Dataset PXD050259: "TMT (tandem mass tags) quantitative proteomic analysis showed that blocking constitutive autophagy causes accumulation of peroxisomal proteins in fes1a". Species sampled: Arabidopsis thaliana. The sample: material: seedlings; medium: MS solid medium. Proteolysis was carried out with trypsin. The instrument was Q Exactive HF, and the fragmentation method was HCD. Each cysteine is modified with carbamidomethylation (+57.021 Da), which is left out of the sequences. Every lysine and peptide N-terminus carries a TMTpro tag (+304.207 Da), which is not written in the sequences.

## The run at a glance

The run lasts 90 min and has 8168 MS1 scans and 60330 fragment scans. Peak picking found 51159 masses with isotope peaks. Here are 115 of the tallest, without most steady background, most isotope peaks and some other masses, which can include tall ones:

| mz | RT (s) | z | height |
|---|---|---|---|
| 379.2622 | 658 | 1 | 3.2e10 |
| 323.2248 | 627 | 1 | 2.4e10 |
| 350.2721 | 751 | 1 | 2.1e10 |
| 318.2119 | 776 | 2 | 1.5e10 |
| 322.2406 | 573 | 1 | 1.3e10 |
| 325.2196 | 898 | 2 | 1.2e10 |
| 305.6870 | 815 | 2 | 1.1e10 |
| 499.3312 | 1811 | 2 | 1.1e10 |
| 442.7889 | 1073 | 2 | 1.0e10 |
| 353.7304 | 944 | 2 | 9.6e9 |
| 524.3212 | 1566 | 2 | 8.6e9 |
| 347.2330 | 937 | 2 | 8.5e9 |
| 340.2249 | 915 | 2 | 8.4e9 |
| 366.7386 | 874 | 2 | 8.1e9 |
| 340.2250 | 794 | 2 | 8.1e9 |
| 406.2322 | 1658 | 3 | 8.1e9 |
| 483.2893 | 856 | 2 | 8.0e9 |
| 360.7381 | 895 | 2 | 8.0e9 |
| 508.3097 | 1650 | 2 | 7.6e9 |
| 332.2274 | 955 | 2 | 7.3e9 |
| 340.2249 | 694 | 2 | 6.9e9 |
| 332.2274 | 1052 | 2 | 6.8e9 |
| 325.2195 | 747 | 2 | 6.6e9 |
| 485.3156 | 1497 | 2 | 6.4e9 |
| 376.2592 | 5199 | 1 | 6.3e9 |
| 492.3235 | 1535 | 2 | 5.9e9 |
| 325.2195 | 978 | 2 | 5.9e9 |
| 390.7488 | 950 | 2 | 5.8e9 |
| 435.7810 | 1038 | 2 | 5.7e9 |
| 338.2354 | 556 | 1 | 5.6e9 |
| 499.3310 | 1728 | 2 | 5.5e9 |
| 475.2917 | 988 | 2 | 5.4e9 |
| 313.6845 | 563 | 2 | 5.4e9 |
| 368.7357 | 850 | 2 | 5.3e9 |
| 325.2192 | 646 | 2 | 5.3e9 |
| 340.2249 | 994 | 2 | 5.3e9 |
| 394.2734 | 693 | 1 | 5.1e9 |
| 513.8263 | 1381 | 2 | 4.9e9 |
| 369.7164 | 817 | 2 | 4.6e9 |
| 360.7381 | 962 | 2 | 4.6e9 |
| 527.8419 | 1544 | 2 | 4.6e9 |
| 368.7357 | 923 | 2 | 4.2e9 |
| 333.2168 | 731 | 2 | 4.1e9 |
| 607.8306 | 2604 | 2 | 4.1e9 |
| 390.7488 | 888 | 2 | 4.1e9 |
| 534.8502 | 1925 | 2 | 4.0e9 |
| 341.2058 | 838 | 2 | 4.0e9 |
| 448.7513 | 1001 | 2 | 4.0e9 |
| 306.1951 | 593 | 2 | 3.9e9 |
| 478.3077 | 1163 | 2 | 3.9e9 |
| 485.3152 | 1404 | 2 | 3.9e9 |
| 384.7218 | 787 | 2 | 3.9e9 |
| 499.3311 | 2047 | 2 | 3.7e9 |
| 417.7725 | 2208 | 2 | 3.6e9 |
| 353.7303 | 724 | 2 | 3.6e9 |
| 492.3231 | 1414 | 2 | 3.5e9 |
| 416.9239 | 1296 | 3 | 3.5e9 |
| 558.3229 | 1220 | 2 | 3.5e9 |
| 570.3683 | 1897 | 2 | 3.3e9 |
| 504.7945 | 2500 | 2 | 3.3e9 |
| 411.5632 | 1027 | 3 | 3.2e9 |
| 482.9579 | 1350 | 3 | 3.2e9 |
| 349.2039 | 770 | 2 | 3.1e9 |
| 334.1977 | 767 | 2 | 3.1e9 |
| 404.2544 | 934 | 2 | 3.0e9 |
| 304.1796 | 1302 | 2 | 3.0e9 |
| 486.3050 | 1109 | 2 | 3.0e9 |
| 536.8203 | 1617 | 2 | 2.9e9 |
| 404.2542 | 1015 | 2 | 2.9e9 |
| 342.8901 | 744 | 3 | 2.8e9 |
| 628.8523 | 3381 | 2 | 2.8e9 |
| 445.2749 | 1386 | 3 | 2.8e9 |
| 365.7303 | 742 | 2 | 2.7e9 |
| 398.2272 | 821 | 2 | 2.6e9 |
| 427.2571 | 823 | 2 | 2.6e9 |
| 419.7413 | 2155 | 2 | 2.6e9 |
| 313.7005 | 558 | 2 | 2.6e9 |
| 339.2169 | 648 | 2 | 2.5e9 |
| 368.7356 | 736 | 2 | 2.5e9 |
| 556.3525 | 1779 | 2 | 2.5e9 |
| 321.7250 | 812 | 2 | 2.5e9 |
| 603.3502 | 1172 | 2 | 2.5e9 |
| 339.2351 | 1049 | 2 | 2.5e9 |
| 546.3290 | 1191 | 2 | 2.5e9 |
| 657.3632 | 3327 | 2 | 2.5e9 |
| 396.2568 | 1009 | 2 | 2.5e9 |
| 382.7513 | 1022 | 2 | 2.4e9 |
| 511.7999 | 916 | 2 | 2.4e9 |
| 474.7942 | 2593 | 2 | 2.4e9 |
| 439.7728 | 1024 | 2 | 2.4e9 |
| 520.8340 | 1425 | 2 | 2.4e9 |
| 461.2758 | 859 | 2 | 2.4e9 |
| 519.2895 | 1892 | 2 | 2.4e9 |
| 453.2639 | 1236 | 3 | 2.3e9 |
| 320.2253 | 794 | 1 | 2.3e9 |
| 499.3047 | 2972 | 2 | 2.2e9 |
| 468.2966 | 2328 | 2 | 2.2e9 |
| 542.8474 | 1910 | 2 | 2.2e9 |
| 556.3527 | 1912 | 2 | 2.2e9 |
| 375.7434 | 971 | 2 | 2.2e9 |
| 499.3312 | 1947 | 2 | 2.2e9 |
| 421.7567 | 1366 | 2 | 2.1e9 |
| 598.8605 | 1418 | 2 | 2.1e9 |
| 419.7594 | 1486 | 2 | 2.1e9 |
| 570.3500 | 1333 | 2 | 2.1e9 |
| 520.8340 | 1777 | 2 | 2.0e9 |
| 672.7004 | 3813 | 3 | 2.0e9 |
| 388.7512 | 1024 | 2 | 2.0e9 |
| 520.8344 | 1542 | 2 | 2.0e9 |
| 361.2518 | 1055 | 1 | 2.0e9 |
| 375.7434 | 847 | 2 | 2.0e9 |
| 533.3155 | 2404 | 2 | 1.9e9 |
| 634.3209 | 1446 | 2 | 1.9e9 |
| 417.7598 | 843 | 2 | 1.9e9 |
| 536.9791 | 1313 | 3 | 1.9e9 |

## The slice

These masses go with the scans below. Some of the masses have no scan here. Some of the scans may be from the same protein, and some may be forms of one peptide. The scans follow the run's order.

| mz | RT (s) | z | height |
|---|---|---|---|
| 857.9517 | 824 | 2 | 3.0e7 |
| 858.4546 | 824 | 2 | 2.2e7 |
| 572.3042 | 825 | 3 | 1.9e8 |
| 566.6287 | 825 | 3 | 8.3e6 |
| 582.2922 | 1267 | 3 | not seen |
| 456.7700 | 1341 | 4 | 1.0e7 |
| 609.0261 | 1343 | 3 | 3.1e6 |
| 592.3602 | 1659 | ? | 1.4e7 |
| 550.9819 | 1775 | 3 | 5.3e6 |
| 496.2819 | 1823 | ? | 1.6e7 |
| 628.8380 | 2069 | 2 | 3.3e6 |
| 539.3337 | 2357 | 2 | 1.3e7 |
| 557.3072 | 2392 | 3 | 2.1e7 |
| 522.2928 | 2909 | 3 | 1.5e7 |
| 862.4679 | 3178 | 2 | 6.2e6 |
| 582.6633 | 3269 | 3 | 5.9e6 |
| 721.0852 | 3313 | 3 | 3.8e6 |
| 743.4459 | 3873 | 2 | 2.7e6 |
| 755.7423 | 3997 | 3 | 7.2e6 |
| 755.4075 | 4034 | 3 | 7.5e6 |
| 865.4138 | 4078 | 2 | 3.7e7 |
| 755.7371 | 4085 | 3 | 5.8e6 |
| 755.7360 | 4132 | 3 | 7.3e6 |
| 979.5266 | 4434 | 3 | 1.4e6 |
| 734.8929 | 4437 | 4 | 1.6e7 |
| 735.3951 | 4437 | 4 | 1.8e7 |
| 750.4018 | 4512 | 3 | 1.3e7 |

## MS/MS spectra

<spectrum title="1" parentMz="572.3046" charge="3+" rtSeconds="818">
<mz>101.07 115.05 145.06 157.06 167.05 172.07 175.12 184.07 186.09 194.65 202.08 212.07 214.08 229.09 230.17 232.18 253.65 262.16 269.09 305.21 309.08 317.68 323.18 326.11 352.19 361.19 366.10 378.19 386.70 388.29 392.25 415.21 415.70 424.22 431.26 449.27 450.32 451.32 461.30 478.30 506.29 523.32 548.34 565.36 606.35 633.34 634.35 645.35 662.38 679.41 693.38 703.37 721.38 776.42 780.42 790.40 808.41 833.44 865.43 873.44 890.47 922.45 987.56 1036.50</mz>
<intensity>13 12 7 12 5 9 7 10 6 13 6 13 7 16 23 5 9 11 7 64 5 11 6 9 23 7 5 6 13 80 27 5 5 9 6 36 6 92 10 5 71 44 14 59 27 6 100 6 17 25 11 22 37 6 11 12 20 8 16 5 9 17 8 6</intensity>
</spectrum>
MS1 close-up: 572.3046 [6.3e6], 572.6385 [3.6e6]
Candidates:
- SGGQSSGGNNNK, 0.99
Source protein: Histone deacetylase HDT2 (HDT2, Q56WH4)
Interpreted peaks: 451.32 [y1], 565.36 [y2], 679.41 [y3], 392.25 [b1], 449.27 [b2], 506.29 [b3], 634.35 [b4], 721.38 [b5], 808.41 [b6], 865.43 [b7], 922.45 [b8], 1036.50 [b9], 548.34 [y2-NH3], 662.38 [y3-NH3], 776.42 [y4-NH3], 833.44 [y5-NH3], 890.47 [y6-NH3], 431.26 [b2-H2O], 703.37 [b5-H2O], 790.40 [b6-H2O], 478.30 [a3], 606.35 [a4], 693.38 [a5], 780.42 [a6], 115.05 [int GG], 145.06 [int SG], 172.07 [int GN], 184.07 [int SGG-H2O], 186.09 [int GQ], 202.08 [int SGG], 229.09 [int NN], 101.07 [immonium Q], 305.21 [intact tag]

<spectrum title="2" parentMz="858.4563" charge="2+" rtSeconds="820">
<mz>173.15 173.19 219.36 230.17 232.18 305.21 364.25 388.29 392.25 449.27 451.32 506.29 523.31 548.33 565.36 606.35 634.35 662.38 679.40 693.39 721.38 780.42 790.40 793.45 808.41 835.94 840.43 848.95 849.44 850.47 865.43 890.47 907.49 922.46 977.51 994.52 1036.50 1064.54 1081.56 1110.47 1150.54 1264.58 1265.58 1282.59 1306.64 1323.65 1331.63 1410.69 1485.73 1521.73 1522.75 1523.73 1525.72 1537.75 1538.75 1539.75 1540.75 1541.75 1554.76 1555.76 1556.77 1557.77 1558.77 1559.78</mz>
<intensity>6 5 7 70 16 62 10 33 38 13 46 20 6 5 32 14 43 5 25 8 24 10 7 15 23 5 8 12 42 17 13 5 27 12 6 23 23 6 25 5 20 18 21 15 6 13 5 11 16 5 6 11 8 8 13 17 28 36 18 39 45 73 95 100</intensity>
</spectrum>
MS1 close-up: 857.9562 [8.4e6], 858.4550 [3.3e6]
Candidates:
- SGGQSSGGNNNK isolated at M+1, 0.99
Source protein: Histone deacetylase HDT2 (HDT2, Q56WH4)
Interpreted peaks: 451.32 [y1], 565.36 [y2], 679.40 [y3], 793.45 [y4], 850.47 [y5], 907.49 [y6], 994.52 [y7], 1081.56 [y8], 1323.65 [y11], 392.25 [b1], 449.27 [b2], 506.29 [b3], 634.35 [b4], 721.38 [b5], 808.41 [b6], 865.43 [b7], 922.46 [b8], 1036.50 [b9], 1150.54 [b10], 1264.58 [b11], 548.33 [y2-NH3], 662.38 [y3-NH3], 890.47 [y6-NH3], 1064.54 [y8-NH3], 1306.64 [y11-NH3], 790.40 [b6-H2O], 364.25 [a1], 606.35 [a4], 693.39 [a5], 780.42 [a6], 848.95 [parent-H2O++], 849.44 [parent-NH3++], 305.21 [intact tag], 1265.58 [b11 M+1]

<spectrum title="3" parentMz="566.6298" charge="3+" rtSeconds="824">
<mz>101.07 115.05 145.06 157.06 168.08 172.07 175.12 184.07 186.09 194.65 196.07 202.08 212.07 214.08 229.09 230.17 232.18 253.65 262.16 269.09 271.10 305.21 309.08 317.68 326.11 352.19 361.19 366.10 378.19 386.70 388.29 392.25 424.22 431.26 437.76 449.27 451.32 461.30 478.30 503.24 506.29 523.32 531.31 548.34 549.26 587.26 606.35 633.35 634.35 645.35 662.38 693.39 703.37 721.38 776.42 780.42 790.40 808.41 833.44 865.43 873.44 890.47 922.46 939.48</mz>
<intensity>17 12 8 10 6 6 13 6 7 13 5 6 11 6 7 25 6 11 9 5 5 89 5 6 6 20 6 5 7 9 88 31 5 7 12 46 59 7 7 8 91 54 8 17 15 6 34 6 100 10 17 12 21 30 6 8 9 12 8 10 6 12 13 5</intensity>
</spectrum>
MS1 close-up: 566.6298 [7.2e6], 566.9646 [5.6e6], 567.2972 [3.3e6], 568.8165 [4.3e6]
Against scan 1, this peptide measures about 17.02 Da lighter. The peaks in common include scan 1's b2, b3, b4, b5, b6, b7, b8 and y1. Moved by the same mass: that scan's y2 to 548.34, y3 to 662.38.
Candidates:
- SGGQSSGGNNN[Ammonia-loss]K, 0.75
Source protein: Histone deacetylase HDT2 (HDT2, Q56WH4), if the peptide is right
Interpreted peaks: 451.32 [y1], 548.34 [y2], 662.38 [y3], 776.42 [y4], 833.44 [y5], 890.47 [y6], 392.25 [b1], 449.27 [b2], 506.29 [b3], 634.35 [b4], 721.38 [b5], 808.41 [b6], 865.43 [b7], 922.46 [b8], 531.31 [y2-NH3], 645.35 [y3-NH3], 873.44 [y6-NH3], 431.26 [b2-H2O], 703.37 [b5-H2O], 790.40 [b6-H2O], 478.30 [a3], 606.35 [a4], 693.39 [a5], 780.42 [a6], 115.05 [int GG], 145.06 [int SG], 172.07 [int GN], 184.07 [int NN[Ammonia-loss]-CO], 186.09 [int GQ], 202.08 [int SGG], 212.07 [int NN[Ammonia-loss]], 229.09 [int NN], 326.11 [int NNN[Ammonia-loss]], 101.07 [immonium Q], 305.21 [intact tag]

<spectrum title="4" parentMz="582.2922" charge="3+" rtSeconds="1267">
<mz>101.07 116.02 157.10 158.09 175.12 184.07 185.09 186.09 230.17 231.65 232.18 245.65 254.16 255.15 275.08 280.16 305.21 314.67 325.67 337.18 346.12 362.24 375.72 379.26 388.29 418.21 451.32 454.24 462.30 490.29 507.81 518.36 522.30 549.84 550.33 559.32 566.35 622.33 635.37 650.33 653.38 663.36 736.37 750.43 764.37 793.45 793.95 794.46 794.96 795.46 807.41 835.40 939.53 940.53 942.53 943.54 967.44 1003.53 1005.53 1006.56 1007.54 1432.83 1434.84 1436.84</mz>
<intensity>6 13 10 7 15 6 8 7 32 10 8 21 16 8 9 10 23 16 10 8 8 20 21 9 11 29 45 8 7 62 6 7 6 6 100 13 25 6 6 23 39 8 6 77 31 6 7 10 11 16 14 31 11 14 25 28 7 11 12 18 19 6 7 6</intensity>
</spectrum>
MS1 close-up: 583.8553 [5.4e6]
Candidates:
- GQCNACPSDK, 0.99
Source protein: EP1-like glycoprotein 3 (At1g78850, Q9ZVA4)
Interpreted peaks: 451.32 [y1], 566.35 [y2], 653.38 [y3], 750.43 [y4], 375.72 [y4++], 362.24 [b1], 490.29 [b2], 650.33 [b3], 764.37 [b4], 835.40 [b5], 635.37 [y3-H2O], 462.30 [a2], 622.33 [a3], 736.37 [a4], 807.41 [a5], 346.12 [int CNA], 101.07 [immonium Q], 305.21 [intact tag]

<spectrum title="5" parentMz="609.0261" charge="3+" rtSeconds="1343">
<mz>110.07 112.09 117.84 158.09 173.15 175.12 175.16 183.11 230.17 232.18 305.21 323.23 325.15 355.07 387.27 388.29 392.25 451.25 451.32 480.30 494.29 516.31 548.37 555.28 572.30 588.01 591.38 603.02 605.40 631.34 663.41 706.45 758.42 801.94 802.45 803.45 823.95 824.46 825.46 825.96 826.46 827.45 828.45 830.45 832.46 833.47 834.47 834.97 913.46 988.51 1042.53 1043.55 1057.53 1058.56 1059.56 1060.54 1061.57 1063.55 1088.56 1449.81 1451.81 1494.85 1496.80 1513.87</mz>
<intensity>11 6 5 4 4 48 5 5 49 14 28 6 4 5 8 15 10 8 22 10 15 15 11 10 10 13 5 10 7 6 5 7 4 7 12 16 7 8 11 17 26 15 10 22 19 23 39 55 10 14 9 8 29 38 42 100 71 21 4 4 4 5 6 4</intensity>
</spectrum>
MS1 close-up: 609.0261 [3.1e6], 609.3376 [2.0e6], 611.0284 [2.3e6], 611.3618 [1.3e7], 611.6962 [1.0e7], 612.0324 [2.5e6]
Candidates:
- KGENRDEVLR isolated at M+1, 0.90
Source protein: Indole-3-acetaldehyde oxidase (AAO1, Q7G193)
Interpreted peaks: 175.12 [y1], 387.27 [y3], 516.31 [y4], 631.34 [y5], 451.25 [y7++], 158.09 [y1-NH3], 603.02 [parent-NH3+++], 112.09 [immonium R-NH3], 305.21 [intact tag]

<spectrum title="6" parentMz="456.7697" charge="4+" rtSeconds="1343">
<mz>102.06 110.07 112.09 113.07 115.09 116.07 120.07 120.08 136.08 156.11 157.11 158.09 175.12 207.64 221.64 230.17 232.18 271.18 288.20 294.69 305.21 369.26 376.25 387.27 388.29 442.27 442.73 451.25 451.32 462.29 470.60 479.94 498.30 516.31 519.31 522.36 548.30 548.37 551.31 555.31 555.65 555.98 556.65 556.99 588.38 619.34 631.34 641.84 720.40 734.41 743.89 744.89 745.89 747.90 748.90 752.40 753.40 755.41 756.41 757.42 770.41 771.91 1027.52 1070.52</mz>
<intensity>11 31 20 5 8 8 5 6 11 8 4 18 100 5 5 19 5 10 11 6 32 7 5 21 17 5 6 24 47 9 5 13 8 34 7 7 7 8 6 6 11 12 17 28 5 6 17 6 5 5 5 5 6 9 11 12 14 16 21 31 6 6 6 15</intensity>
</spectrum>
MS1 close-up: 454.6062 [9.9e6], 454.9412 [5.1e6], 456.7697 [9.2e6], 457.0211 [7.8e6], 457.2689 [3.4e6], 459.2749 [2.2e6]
Candidates:
- KGENRDEVLR, 0.99
Source protein: Indole-3-acetaldehyde oxidase (AAO1, Q7G193)
Interpreted peaks: 175.12 [y1], 288.20 [y2], 387.27 [y3], 516.31 [y4], 631.34 [y5], 451.25 [y7++], 369.26 [b1++], 462.29 [b3++], 519.31 [b4++], 479.94 [b7+++], 157.11 [y1-H2O], 158.09 [y1-NH3], 271.18 [y2-NH3], 498.30 [y4-H2O], 770.41 [y6-NH3], 442.73 [y7-NH3++], 1070.52 [y9-NH3], 102.06 [immonium E], 112.09 [immonium R-NH3], 305.21 [intact tag]

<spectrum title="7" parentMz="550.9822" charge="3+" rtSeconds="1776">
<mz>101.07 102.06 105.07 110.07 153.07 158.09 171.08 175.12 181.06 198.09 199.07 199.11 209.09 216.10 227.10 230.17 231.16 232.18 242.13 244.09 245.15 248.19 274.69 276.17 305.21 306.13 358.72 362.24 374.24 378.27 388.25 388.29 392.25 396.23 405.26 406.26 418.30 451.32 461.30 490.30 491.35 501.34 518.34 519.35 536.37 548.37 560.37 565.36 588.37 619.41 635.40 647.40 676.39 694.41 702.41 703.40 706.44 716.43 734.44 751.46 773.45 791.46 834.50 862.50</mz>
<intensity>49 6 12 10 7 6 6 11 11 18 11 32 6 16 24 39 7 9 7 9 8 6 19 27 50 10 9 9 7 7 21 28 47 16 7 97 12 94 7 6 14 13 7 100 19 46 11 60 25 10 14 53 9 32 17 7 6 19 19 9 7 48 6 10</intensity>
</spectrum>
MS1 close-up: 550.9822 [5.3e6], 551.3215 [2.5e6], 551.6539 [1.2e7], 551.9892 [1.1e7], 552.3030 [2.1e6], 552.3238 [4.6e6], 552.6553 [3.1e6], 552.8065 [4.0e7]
Candidates:
- SPVNAN[Deamidated]QSPK, 0.70
- SPVNANQ[Deamidated]SPK, 0.15
Source protein: Histone deacetylase HDT2 (HDT2, Q56WH4)
Interpreted peaks, assuming the first: 451.32 [y1], 548.37 [y2], 274.69 [y2++], 635.40 [y3], 392.25 [b1], 588.37 [b3], 702.41 [b4], 773.45 [b5], 461.30 [a2], 560.37 [a3], 101.07 [immonium Q], 305.21 [intact tag]

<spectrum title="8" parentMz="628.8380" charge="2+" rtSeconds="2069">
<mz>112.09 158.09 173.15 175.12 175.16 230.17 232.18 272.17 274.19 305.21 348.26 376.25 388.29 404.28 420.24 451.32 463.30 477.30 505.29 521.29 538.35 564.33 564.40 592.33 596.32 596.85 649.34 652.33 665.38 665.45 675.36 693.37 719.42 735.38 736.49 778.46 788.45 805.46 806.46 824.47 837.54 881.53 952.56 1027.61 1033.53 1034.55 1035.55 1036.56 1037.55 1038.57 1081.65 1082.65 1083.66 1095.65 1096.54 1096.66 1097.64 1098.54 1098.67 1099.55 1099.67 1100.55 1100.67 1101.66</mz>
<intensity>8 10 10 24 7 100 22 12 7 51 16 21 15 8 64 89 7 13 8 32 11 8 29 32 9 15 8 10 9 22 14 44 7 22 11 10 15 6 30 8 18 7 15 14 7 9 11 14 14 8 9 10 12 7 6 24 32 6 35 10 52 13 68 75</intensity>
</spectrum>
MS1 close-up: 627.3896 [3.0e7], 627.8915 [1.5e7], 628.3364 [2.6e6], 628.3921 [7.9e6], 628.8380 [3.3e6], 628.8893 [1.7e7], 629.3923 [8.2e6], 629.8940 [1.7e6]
Candidates:
- TDMITTGGR isolated at M+1, 0.35
Source protein: Indole-3-acetaldehyde oxidase (AAO1, Q7G193), if the peptide is right
Interpreted peaks: 175.12 [y1], 735.38 [y7], 521.29 [b2], 652.33 [b3], 158.09 [y1-NH3], 112.09 [immonium R-NH3], 305.21 [intact tag]

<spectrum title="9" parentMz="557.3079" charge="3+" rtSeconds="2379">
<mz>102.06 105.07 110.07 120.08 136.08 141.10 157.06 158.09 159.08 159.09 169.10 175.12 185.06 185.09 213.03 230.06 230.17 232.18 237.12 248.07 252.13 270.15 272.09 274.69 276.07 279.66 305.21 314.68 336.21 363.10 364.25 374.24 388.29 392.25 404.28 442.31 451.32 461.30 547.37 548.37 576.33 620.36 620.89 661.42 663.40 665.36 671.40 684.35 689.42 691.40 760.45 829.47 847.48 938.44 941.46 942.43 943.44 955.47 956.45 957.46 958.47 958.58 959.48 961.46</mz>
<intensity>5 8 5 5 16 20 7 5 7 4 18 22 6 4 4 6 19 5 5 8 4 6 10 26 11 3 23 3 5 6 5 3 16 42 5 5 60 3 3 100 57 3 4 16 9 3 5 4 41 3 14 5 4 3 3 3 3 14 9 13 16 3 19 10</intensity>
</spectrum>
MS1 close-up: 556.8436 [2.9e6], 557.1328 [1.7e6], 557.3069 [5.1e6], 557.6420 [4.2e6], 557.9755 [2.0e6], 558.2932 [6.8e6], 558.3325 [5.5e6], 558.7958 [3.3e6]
Candidates:
- SPSLASCDPK, 0.99
Source protein: EP1-like glycoprotein 3 (At1g78850, Q9ZVA4)
Interpreted peaks: 451.32 [y1], 548.37 [y2], 274.69 [y2++], 663.40 [y3], 392.25 [b1], 576.33 [b3], 689.42 [b4], 760.45 [b5], 847.48 [b6], 671.40 [b4-H2O], 829.47 [b6-H2O], 364.25 [a1], 461.30 [a2], 661.42 [a4], 159.08 [int AS], 185.09 [int PS], 230.06 [int SC-H2O], 248.07 [int SC], 276.07 [int CD], 363.10 [int SCD], 305.21 [intact tag]

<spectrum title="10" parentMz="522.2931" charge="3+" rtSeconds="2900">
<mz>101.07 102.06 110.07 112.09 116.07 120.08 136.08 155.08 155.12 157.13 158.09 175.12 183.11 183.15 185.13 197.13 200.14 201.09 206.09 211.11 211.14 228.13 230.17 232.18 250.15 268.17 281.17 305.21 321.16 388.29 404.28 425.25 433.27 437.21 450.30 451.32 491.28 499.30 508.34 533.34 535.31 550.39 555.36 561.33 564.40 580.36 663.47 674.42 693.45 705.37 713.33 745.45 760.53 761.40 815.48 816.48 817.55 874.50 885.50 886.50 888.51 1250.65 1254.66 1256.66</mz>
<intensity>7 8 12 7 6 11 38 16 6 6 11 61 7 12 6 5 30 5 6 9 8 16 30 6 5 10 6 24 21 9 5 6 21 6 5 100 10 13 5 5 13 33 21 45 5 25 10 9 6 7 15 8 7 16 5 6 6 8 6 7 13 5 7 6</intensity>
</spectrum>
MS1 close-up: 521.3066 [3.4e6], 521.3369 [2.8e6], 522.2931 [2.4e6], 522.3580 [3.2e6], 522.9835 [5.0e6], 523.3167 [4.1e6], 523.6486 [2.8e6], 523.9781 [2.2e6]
Candidates:
- AGQIVRENAM[Oxidation]R, 0.35
Source protein: Mediator of RNA polymerase II transcription subunit 23 (MED23, F4I4P3), if the peptide is right
Interpreted peaks: 175.12 [y1], 433.27 [b2], 561.33 [b3], 674.42 [b4], 158.09 [y1-NH3], 437.21 [y7-H2O++], 533.34 [a3], 101.07 [immonium Q], 102.06 [immonium E], 112.09 [immonium R-NH3], 305.21 [intact tag]

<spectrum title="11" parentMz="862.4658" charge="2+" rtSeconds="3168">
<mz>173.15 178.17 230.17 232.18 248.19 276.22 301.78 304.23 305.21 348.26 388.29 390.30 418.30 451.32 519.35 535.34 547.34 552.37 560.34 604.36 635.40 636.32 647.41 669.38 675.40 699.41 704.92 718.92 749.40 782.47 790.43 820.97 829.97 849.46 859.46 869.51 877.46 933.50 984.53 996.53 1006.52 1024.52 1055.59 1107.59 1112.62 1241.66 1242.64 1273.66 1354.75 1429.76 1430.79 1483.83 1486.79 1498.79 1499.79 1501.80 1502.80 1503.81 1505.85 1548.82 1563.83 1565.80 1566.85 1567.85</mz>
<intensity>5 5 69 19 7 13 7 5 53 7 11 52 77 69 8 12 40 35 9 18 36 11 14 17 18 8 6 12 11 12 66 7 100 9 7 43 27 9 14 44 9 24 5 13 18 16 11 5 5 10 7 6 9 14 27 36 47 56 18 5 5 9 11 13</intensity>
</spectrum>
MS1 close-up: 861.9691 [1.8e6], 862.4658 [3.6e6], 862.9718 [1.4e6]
Candidates:
- IEGADSFM[Oxidation]TK isolated at M+1, 0.99
Source protein: EP1-like glycoprotein 3 (At1g78850, Q9ZVA4) (or a close relative)
Interpreted peaks: 451.32 [y1], 552.37 [y2], 699.41 [y3], 933.50 [y5], 418.30 [b1], 547.34 [b2], 604.36 [b3], 675.40 [b4], 790.43 [b5], 877.46 [b6], 1024.52 [b7], 535.34 [y2-NH3], 635.40 [y3-CH4SO], 782.47 [y4-CH4SO], 869.51 [y5-CH4SO], 984.53 [y6-CH4SO], 1006.52 [b7-H2O], 390.30 [a1], 519.35 [a2], 647.41 [a4], 849.46 [a6], 996.53 [a7], 829.97 [parent-CH4SO++], 305.21 [intact tag]

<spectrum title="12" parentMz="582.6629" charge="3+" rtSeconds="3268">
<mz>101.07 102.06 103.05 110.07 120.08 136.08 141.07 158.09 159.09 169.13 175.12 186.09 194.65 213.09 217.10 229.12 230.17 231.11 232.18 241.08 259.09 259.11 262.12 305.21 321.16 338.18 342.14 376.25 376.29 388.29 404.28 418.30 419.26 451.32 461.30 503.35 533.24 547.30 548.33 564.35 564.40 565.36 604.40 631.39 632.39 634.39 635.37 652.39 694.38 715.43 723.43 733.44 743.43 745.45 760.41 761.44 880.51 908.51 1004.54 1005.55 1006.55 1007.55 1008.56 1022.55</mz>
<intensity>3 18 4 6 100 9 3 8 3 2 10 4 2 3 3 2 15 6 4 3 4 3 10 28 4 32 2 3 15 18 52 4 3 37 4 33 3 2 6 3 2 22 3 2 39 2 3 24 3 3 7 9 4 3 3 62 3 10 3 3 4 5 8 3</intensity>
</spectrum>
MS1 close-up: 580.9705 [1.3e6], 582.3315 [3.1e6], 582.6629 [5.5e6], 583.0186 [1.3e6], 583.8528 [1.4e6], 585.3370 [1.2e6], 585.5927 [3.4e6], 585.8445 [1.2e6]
Candidates:
- VVEEFNASNK isolated at M+1, 0.99
Source protein: Indole-3-acetaldehyde oxidase (AAO1, Q7G193)
Interpreted peaks: 451.32 [y1], 565.36 [y2], 652.39 [y3], 723.43 [y4], 404.28 [b1], 503.35 [b2], 632.39 [b3], 761.44 [b4], 908.51 [b5], 1022.55 [b6], 548.33 [y2-NH3], 634.39 [y3-H2O], 635.37 [y3-NH3], 743.43 [b4-H2O], 1004.54 [b6-H2O], 376.29 [a1], 604.40 [a3], 733.44 [a4], 880.51 [a5], 158.09 [int NA-CO], 186.09 [int NA], 229.12 [int VE], 241.08 [int EE-H2O], 259.09 [int EE], 262.12 [int FN], 102.06 [immonium E], 120.08 [immonium F], 305.21 [intact tag], 1005.55 [b6-H2O M+1]

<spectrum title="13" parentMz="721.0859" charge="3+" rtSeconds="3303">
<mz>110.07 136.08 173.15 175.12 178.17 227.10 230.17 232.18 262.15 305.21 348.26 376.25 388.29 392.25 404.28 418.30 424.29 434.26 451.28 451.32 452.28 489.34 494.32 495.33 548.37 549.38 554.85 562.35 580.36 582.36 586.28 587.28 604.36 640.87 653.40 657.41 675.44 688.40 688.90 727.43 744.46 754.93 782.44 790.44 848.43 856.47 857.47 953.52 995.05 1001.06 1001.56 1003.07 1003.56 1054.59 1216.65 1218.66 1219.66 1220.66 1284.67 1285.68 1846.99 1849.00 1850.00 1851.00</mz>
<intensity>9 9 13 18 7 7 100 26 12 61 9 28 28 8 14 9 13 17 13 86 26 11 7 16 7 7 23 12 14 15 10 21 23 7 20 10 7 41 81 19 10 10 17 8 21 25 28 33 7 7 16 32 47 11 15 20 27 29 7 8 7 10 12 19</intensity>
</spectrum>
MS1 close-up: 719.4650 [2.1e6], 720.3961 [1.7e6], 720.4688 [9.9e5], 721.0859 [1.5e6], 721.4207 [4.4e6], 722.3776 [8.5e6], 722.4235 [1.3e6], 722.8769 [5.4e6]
Candidates:
- AIDEDKVEAMK, 0.99
Source protein: Indole-3-acetaldehyde oxidase (AAO1, Q7G193)
Interpreted peaks: 451.32 [y1], 582.36 [y2], 653.40 [y3], 782.44 [y4], 657.41 [y6++], 376.25 [b1], 489.34 [b2], 604.36 [b3], 848.43 [b5], 640.87 [b6++], 754.93 [b8++], 790.44 [b9++], 348.26 [a1], 305.21 [intact tag]

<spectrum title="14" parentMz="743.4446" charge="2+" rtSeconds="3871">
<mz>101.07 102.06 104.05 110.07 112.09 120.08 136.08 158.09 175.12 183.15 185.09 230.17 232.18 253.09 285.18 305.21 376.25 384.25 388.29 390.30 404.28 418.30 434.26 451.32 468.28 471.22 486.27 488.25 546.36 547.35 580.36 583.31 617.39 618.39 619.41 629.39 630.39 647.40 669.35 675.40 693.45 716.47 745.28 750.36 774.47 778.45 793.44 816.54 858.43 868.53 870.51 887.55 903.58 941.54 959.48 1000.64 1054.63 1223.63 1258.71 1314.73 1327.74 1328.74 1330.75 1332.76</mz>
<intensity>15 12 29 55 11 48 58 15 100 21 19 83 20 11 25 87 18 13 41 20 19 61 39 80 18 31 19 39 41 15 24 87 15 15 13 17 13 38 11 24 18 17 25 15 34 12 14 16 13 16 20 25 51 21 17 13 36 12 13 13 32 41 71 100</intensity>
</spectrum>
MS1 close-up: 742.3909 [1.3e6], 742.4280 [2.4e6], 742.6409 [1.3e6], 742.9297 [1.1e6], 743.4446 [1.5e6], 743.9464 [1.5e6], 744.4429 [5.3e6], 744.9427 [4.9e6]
Candidates:
- YDPLLEK, 0.95
Source protein: Indole-3-acetaldehyde oxidase (AAO1, Q7G193)
Interpreted peaks: 451.32 [y1], 580.36 [y2], 693.45 [y3], 903.58 [y5], 468.28 [b1], 583.31 [b2], 793.44 [b4], 102.06 [immonium E], 136.08 [immonium Y], 305.21 [intact tag]
Further peaks fit a co-eluting peptide: EIAGVIIPSER/2 at m/z 744.44, with 175.12 [y1], 488.25 [y4], 675.40 [b4], 774.47 [b5], 870.51 [y8], 887.55 [b6], 941.54 [y9], 1000.64 [b7], 1054.63 [y10]

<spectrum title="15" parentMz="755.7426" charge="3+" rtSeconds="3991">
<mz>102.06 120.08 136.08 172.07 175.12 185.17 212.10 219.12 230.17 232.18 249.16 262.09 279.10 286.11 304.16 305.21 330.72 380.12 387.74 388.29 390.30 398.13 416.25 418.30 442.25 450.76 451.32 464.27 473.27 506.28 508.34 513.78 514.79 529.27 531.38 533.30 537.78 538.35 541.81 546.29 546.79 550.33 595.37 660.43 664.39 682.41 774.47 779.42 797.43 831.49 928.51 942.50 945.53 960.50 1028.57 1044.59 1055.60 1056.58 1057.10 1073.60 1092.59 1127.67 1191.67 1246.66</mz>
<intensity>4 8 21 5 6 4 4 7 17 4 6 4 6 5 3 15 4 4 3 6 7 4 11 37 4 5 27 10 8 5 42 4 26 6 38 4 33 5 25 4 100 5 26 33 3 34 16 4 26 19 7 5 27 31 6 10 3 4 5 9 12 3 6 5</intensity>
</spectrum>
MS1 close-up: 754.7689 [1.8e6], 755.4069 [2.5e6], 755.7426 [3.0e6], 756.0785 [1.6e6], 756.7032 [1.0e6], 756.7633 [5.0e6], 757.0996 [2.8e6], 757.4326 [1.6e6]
Candidates:
- ILENGNM[Oxidation]VIYDSSGK isolated at M+1, 0.99
Source protein: EP1-like glycoprotein 3 (At1g78850, Q9ZVA4)
Interpreted peaks: 451.32 [y1], 508.34 [y2], 595.37 [y3], 682.41 [y4], 797.43 [y5], 960.50 [y6], 418.30 [b1], 531.38 [b2], 660.43 [b3], 774.47 [b4], 831.49 [b5], 945.53 [b6], 664.39 [y4-H2O], 779.42 [y5-H2O], 928.51 [b6-NH3], 1028.57 [b7-CH4SO], 390.30 [a1], 172.07 [int NG], 262.09 [int NM[Oxidation]], 279.10 [int YD], 286.11 [int NGN], 102.06 [immonium E], 136.08 [immonium Y], 305.21 [intact tag]

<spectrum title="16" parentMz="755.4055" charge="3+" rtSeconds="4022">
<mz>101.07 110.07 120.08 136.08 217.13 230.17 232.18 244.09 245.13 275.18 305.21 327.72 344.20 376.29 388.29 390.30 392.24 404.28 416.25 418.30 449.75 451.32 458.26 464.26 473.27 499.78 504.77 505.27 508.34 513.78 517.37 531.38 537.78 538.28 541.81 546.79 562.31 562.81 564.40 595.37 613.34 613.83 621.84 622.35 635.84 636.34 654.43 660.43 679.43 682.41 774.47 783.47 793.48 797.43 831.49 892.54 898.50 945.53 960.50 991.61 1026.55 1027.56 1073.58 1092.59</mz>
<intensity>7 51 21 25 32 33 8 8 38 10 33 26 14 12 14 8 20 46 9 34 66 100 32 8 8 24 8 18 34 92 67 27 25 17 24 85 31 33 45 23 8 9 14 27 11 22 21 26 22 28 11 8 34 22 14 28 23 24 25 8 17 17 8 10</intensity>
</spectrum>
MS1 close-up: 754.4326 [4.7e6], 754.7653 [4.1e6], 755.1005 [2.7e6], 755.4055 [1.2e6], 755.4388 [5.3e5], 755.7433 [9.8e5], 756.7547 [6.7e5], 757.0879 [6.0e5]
Candidates:
- ILENGNM[Oxidation]VIYDSSGK, 0.99
Source protein: EP1-like glycoprotein 3 (At1g78850, Q9ZVA4)
Interpreted peaks: 451.32 [y1], 508.34 [y2], 595.37 [y3], 682.41 [y4], 797.43 [y5], 960.50 [y6], 1073.58 [y7], 418.30 [b1], 531.38 [b2], 660.43 [b3], 774.47 [b4], 831.49 [b5], 945.53 [b6], 390.30 [a1], 136.08 [immonium Y], 305.21 [intact tag]

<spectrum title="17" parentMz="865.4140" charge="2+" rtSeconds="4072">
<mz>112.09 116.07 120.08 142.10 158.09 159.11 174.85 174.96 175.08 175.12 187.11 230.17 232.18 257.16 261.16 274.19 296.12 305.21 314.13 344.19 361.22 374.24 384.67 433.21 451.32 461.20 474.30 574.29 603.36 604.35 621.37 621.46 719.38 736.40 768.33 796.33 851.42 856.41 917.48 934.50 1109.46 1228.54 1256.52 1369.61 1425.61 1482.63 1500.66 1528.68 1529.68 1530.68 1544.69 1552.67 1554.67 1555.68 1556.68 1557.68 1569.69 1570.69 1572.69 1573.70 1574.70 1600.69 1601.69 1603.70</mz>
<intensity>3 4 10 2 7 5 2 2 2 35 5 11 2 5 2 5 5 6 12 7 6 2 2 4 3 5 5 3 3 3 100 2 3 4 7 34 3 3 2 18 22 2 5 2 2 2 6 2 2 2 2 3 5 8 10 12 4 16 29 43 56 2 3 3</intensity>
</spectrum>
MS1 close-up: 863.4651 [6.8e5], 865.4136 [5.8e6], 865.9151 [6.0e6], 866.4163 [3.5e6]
Candidates: not identified

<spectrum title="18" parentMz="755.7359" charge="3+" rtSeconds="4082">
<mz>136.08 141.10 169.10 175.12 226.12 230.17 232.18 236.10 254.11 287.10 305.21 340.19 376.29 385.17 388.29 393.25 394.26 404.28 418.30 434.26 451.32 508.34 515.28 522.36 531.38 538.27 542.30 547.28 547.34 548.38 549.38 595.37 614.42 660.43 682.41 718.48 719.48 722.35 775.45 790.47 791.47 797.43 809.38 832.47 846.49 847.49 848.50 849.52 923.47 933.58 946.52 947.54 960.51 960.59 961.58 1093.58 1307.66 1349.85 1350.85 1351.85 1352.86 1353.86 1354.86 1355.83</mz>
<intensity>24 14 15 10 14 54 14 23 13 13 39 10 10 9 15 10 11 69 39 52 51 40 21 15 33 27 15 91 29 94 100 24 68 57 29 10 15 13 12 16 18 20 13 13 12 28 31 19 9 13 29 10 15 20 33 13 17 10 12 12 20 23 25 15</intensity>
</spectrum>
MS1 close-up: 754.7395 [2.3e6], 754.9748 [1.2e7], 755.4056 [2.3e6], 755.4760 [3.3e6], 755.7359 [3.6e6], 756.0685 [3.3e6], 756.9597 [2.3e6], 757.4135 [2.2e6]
Against scan 16, the neutral mass is about 0.99 Da heavier. The peaks in common include scan 16's b1, b2, b3, y1, y2, y3, y4 and y5. Moved by the same mass: that scan's b4 to 775.45, b5 to 832.47, b6 to 946.52.
Candidates:
- ILEN[Deamidated]GNM[Oxidation]VIYDSSGK, 0.99
Source protein: EP1-like glycoprotein 3 (At1g78850, Q9ZVA4)
Interpreted peaks: 451.32 [y1], 508.34 [y2], 595.37 [y3], 682.41 [y4], 797.43 [y5], 418.30 [b1], 531.38 [b2], 660.43 [b3], 775.45 [b4], 832.47 [b5], 946.52 [b6], 287.10 [int N[Deamidated]GN], 136.08 [immonium Y], 305.21 [intact tag]

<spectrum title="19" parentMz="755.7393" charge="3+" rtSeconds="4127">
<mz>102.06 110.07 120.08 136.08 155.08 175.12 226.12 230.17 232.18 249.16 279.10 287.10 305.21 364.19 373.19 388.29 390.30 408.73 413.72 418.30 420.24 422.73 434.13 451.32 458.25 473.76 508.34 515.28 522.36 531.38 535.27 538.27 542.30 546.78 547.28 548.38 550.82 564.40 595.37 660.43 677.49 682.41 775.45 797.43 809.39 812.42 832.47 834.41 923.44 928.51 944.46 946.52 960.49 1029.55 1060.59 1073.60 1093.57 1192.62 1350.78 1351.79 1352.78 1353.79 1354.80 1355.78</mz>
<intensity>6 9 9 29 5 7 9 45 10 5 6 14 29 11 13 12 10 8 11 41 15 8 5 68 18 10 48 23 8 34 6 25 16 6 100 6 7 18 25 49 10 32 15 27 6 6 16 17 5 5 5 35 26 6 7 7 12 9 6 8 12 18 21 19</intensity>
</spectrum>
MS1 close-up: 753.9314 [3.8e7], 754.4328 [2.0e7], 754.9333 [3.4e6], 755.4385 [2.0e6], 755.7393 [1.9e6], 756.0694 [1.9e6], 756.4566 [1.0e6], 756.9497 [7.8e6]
Same precursor as scan 18. Recurring here: that scan's b4, b5, b6, y1, y2, y3, y4 and y5.
Candidates:
- ILEN[Deamidated]GNM[Oxidation]VIYDSSGK, 0.99
Source protein: EP1-like glycoprotein 3 (At1g78850, Q9ZVA4)
Interpreted peaks: 451.32 [y1], 508.34 [y2], 595.37 [y3], 682.41 [y4], 797.43 [y5], 960.49 [y6], 418.30 [b1], 531.38 [b2], 660.43 [b3], 775.45 [b4], 832.47 [b5], 946.52 [b6], 1192.62 [b8], 928.51 [b6-H2O], 1029.55 [b7-CH4SO], 390.30 [a1], 279.10 [int YD], 287.10 [int N[Deamidated]GN], 434.13 [int N[Deamidated]GNM[Oxidation]], 102.06 [immonium E], 136.08 [immonium Y], 305.21 [intact tag]

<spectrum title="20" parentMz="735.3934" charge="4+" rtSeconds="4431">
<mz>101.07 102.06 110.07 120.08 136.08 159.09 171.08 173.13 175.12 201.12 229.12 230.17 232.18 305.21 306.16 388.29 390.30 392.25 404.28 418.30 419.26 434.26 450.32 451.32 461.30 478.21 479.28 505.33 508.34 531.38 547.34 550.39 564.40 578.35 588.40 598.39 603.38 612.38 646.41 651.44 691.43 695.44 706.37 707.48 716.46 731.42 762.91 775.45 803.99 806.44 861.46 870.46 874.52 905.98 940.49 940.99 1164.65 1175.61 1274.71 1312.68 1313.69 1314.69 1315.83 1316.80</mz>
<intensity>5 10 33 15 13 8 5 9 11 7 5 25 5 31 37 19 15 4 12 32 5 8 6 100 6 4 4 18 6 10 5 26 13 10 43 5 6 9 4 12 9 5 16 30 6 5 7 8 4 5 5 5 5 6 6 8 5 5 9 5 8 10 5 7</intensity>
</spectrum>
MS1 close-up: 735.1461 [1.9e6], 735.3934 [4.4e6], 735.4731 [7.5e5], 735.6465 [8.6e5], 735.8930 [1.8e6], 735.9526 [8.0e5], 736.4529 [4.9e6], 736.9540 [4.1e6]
Candidates:
- VTPEEDSLVHISQASLDCTVK isolated at M+2, 0.99
Source protein: Histone deacetylase HDT2 (HDT2, Q56WH4)
Interpreted peaks: 451.32 [y1], 550.39 [y2], 651.44 [y3], 404.28 [b1], 505.33 [b2], 731.42 [b4], 1175.61 [b8], 706.37 [b10++], 762.91 [b11++], 806.44 [b12++], 870.46 [b13++], 905.98 [b14++], 861.46 [b13-H2O++], 940.49 [b15-H2O++], 940.99 [b15-NH3++], 101.07 [immonium Q], 102.06 [immonium E], 110.07 [immonium H], 305.21 [intact tag]

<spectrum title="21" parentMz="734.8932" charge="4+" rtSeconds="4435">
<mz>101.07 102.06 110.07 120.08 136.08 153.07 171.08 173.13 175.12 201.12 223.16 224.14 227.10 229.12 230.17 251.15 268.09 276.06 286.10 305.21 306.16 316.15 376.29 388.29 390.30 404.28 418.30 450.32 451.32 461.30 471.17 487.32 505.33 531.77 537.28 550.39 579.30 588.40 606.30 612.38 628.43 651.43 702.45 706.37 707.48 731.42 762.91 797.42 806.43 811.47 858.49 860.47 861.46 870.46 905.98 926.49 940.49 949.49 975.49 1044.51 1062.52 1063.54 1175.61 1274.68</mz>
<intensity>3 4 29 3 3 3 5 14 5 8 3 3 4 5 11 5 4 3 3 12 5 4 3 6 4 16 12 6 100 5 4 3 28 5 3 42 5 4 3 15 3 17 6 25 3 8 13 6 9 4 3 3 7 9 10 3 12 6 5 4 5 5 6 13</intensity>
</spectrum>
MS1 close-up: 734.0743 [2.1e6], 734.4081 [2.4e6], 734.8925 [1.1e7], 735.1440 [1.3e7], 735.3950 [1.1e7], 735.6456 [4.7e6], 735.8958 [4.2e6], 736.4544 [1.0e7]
Candidates:
- VTPEEDSLVHISQASLDCTVK, 0.99
Source protein: Histone deacetylase HDT2 (HDT2, Q56WH4)
Interpreted peaks: 451.32 [y1], 550.39 [y2], 651.43 [y3], 811.47 [y4], 926.49 [y5], 404.28 [b1], 505.33 [b2], 731.42 [b4], 860.47 [b5], 975.49 [b6], 1062.52 [b7], 1175.61 [b8], 1274.68 [b9], 706.37 [b10++], 762.91 [b11++], 806.43 [b12++], 870.46 [b13++], 905.98 [b14++], 949.49 [b15++], 1063.54 [b17++], 487.32 [b2-H2O], 1044.51 [b7-H2O], 797.42 [b12-H2O++], 861.46 [b13-H2O++], 940.49 [b15-H2O++], 376.29 [a1], 173.13 [int SL-CO], 201.12 [int SL], 223.16 [int HI-CO], 227.10 [int PE], 229.12 [int LD], 251.15 [int HI], 276.06 [int DC], 316.15 [int DSL], 471.17 [int PEED], 101.07 [immonium Q], 102.06 [immonium E], 110.07 [immonium H], 305.21 [intact tag]

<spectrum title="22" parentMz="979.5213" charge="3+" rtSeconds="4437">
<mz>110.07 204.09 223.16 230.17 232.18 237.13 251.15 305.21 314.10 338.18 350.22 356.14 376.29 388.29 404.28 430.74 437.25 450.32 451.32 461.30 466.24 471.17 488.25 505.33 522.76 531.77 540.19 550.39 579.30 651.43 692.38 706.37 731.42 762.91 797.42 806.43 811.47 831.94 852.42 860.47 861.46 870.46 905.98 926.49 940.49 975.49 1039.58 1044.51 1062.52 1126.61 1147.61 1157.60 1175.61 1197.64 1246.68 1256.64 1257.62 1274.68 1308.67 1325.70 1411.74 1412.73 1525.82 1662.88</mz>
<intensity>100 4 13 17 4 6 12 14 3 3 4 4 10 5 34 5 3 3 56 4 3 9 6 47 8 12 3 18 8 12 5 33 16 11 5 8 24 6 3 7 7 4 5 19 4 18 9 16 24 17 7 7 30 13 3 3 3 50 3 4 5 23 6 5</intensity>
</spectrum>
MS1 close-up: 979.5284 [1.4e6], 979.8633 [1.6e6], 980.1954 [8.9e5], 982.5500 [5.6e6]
Same neutral mass as scan 21, in a different charge state and at about the same time. Recurring here: scan 21's b12++, b13++, b14++, y1, y2, y3, y4 and y5.
Candidates:
- VTPEEDSLVHISQASLDCTVK, 0.99
Source protein: Histone deacetylase HDT2 (HDT2, Q56WH4)
Interpreted peaks: 451.32 [y1], 550.39 [y2], 651.43 [y3], 811.47 [y4], 926.49 [y5], 1039.58 [y6], 1126.61 [y7], 1197.64 [y8], 1325.70 [y9], 1412.73 [y10], 1525.82 [y11], 1662.88 [y12], 831.94 [y12++], 404.28 [b1], 505.33 [b2], 731.42 [b4], 860.47 [b5], 975.49 [b6], 1062.52 [b7], 1175.61 [b8], 1274.68 [b9], 1411.74 [b10], 706.37 [b10++], 762.91 [b11++], 806.43 [b12++], 870.46 [b13++], 905.98 [b14++], 1308.67 [y9-NH3], 1044.51 [b7-H2O], 1157.60 [b8-H2O], 797.42 [b12-H2O++], 861.46 [b13-H2O++], 940.49 [b15-H2O++], 376.29 [a1], 1147.61 [a8], 1246.68 [a9], 223.16 [int HI-CO], 237.13 [int VH], 251.15 [int HI], 338.18 [int HIS], 350.22 [int LVH], 356.14 [int PEE], 437.25 [int SLVH], 466.24 [int HISQ], 471.17 [int PEED], 110.07 [immonium H], 305.21 [intact tag]

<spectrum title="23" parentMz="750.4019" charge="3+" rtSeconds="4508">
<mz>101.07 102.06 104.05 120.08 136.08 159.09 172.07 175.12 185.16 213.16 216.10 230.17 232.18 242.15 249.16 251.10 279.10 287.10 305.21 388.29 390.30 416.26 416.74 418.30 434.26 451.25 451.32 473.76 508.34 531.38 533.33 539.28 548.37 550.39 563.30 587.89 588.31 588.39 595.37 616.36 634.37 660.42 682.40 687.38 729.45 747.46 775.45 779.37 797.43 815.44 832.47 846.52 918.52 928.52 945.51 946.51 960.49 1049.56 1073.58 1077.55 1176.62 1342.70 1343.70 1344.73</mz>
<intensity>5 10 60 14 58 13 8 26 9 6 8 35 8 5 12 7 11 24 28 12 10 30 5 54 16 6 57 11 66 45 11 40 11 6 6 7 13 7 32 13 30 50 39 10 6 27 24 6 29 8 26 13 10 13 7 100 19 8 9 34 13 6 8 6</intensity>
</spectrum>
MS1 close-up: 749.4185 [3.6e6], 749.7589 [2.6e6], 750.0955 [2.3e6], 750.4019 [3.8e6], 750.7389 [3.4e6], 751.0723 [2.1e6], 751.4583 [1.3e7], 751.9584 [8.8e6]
Against scan 18, this peptide measures about 16.00 Da lighter. The peaks in common include scan 18's b4, b5, b6, y1, y2, y3, y4 and y5.
Candidates:
- ILEN[Deamidated]GNMVIYDSSGK, 0.99
Source protein: EP1-like glycoprotein 3 (At1g78850, Q9ZVA4)
Interpreted peaks: 451.32 [y1], 508.34 [y2], 595.37 [y3], 682.40 [y4], 797.43 [y5], 960.49 [y6], 1073.58 [y7], 418.30 [b1], 531.38 [b2], 660.42 [b3], 775.45 [b4], 832.47 [b5], 946.51 [b6], 1077.55 [b7], 1176.62 [b8], 390.30 [a1], 747.46 [a4], 918.52 [a6], 1049.56 [a7], 172.07 [int GN], 185.16 [int VI-CO], 213.16 [int VI], 251.10 [int YD-CO], 279.10 [int YD], 287.10 [int N[Deamidated]GN], 102.06 [immonium E], 104.05 [immonium M], 136.08 [immonium Y], 305.21 [intact tag]

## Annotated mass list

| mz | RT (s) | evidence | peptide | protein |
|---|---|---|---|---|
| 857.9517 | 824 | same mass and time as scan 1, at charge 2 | SGGQSSGGNNNK | HDT2 |
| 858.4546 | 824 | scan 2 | SGGQSSGGNNNK isolated at M+1 | HDT2 |
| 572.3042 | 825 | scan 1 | SGGQSSGGNNNK | HDT2 |
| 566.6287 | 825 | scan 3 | SGGQSSGGNNN[Ammonia-loss]K (uncertain) | HDT2, if the peptide is right |
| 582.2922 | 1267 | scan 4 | GQCNACPSDK | At1g78850 |
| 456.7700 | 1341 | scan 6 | KGENRDEVLR | AAO1 |
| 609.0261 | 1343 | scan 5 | KGENRDEVLR isolated at M+1 | AAO1 |
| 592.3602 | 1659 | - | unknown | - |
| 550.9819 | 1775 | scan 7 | SPVNAN[Deamidated]QSPK (uncertain) | HDT2 |
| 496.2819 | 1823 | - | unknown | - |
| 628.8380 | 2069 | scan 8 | TDMITTGGR isolated at M+1 (only a guess) | AAO1, if the peptide is right |
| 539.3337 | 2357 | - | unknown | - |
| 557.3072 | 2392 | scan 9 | SPSLASCDPK | At1g78850 |
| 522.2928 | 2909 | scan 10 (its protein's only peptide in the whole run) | AGQIVRENAM[Oxidation]R (only a guess) | MED23, if the peptide is right (rests on one peptide) |
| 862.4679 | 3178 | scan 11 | IEGADSFM[Oxidation]TK isolated at M+1 | At1g78850 (or a close relative) |
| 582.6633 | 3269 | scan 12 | VVEEFNASNK isolated at M+1 | AAO1 |
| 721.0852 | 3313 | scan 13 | AIDEDKVEAMK | AAO1 |
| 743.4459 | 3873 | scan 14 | YDPLLEK | AAO1 |
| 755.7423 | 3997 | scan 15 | ILENGNM[Oxidation]VIYDSSGK isolated at M+1 | At1g78850 |
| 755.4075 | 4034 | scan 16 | ILENGNM[Oxidation]VIYDSSGK | At1g78850 |
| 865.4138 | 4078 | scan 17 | unknown | - |
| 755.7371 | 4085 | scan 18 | ILEN[Deamidated]GNM[Oxidation]VIYDSSGK | At1g78850 |
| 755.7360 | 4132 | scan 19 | ILEN[Deamidated]GNM[Oxidation]VIYDSSGK | At1g78850 |
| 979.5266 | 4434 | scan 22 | VTPEEDSLVHISQASLDCTVK | HDT2 |
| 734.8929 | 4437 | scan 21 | VTPEEDSLVHISQASLDCTVK | HDT2 |
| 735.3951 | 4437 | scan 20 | VTPEEDSLVHISQASLDCTVK isolated at M+2 | HDT2 |
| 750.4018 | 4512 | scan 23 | ILEN[Deamidated]GNMVIYDSSGK | At1g78850 |

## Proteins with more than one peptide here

- Scans 1, 2, 7, 20, 21 and 22: 3 peptides of Histone deacetylase HDT2 (HDT2, Q56WH4). These scans cover residues 16-36 and 259-280 of its 306 residues. Scan 3 may belong here too.
- Scans 4, 9, 11, 15, 16, 18, 19 and 23: 4 peptides of EP1-like glycoprotein 3 (At1g78850, Q9ZVA4). These scans cover residues 138-152, 330-339, 350-359 and 366-375 of its 441 residues. 1 of the peptides could also come from a close relative.
- Scans 5, 6, 12, 13 and 14: 4 peptides of Indole-3-acetaldehyde oxidase (AAO1, Q7G193). These scans cover residues 5-15, 75-81, 208-217 and 1020-1029 of its 1368 residues. Scan 8 may belong here too.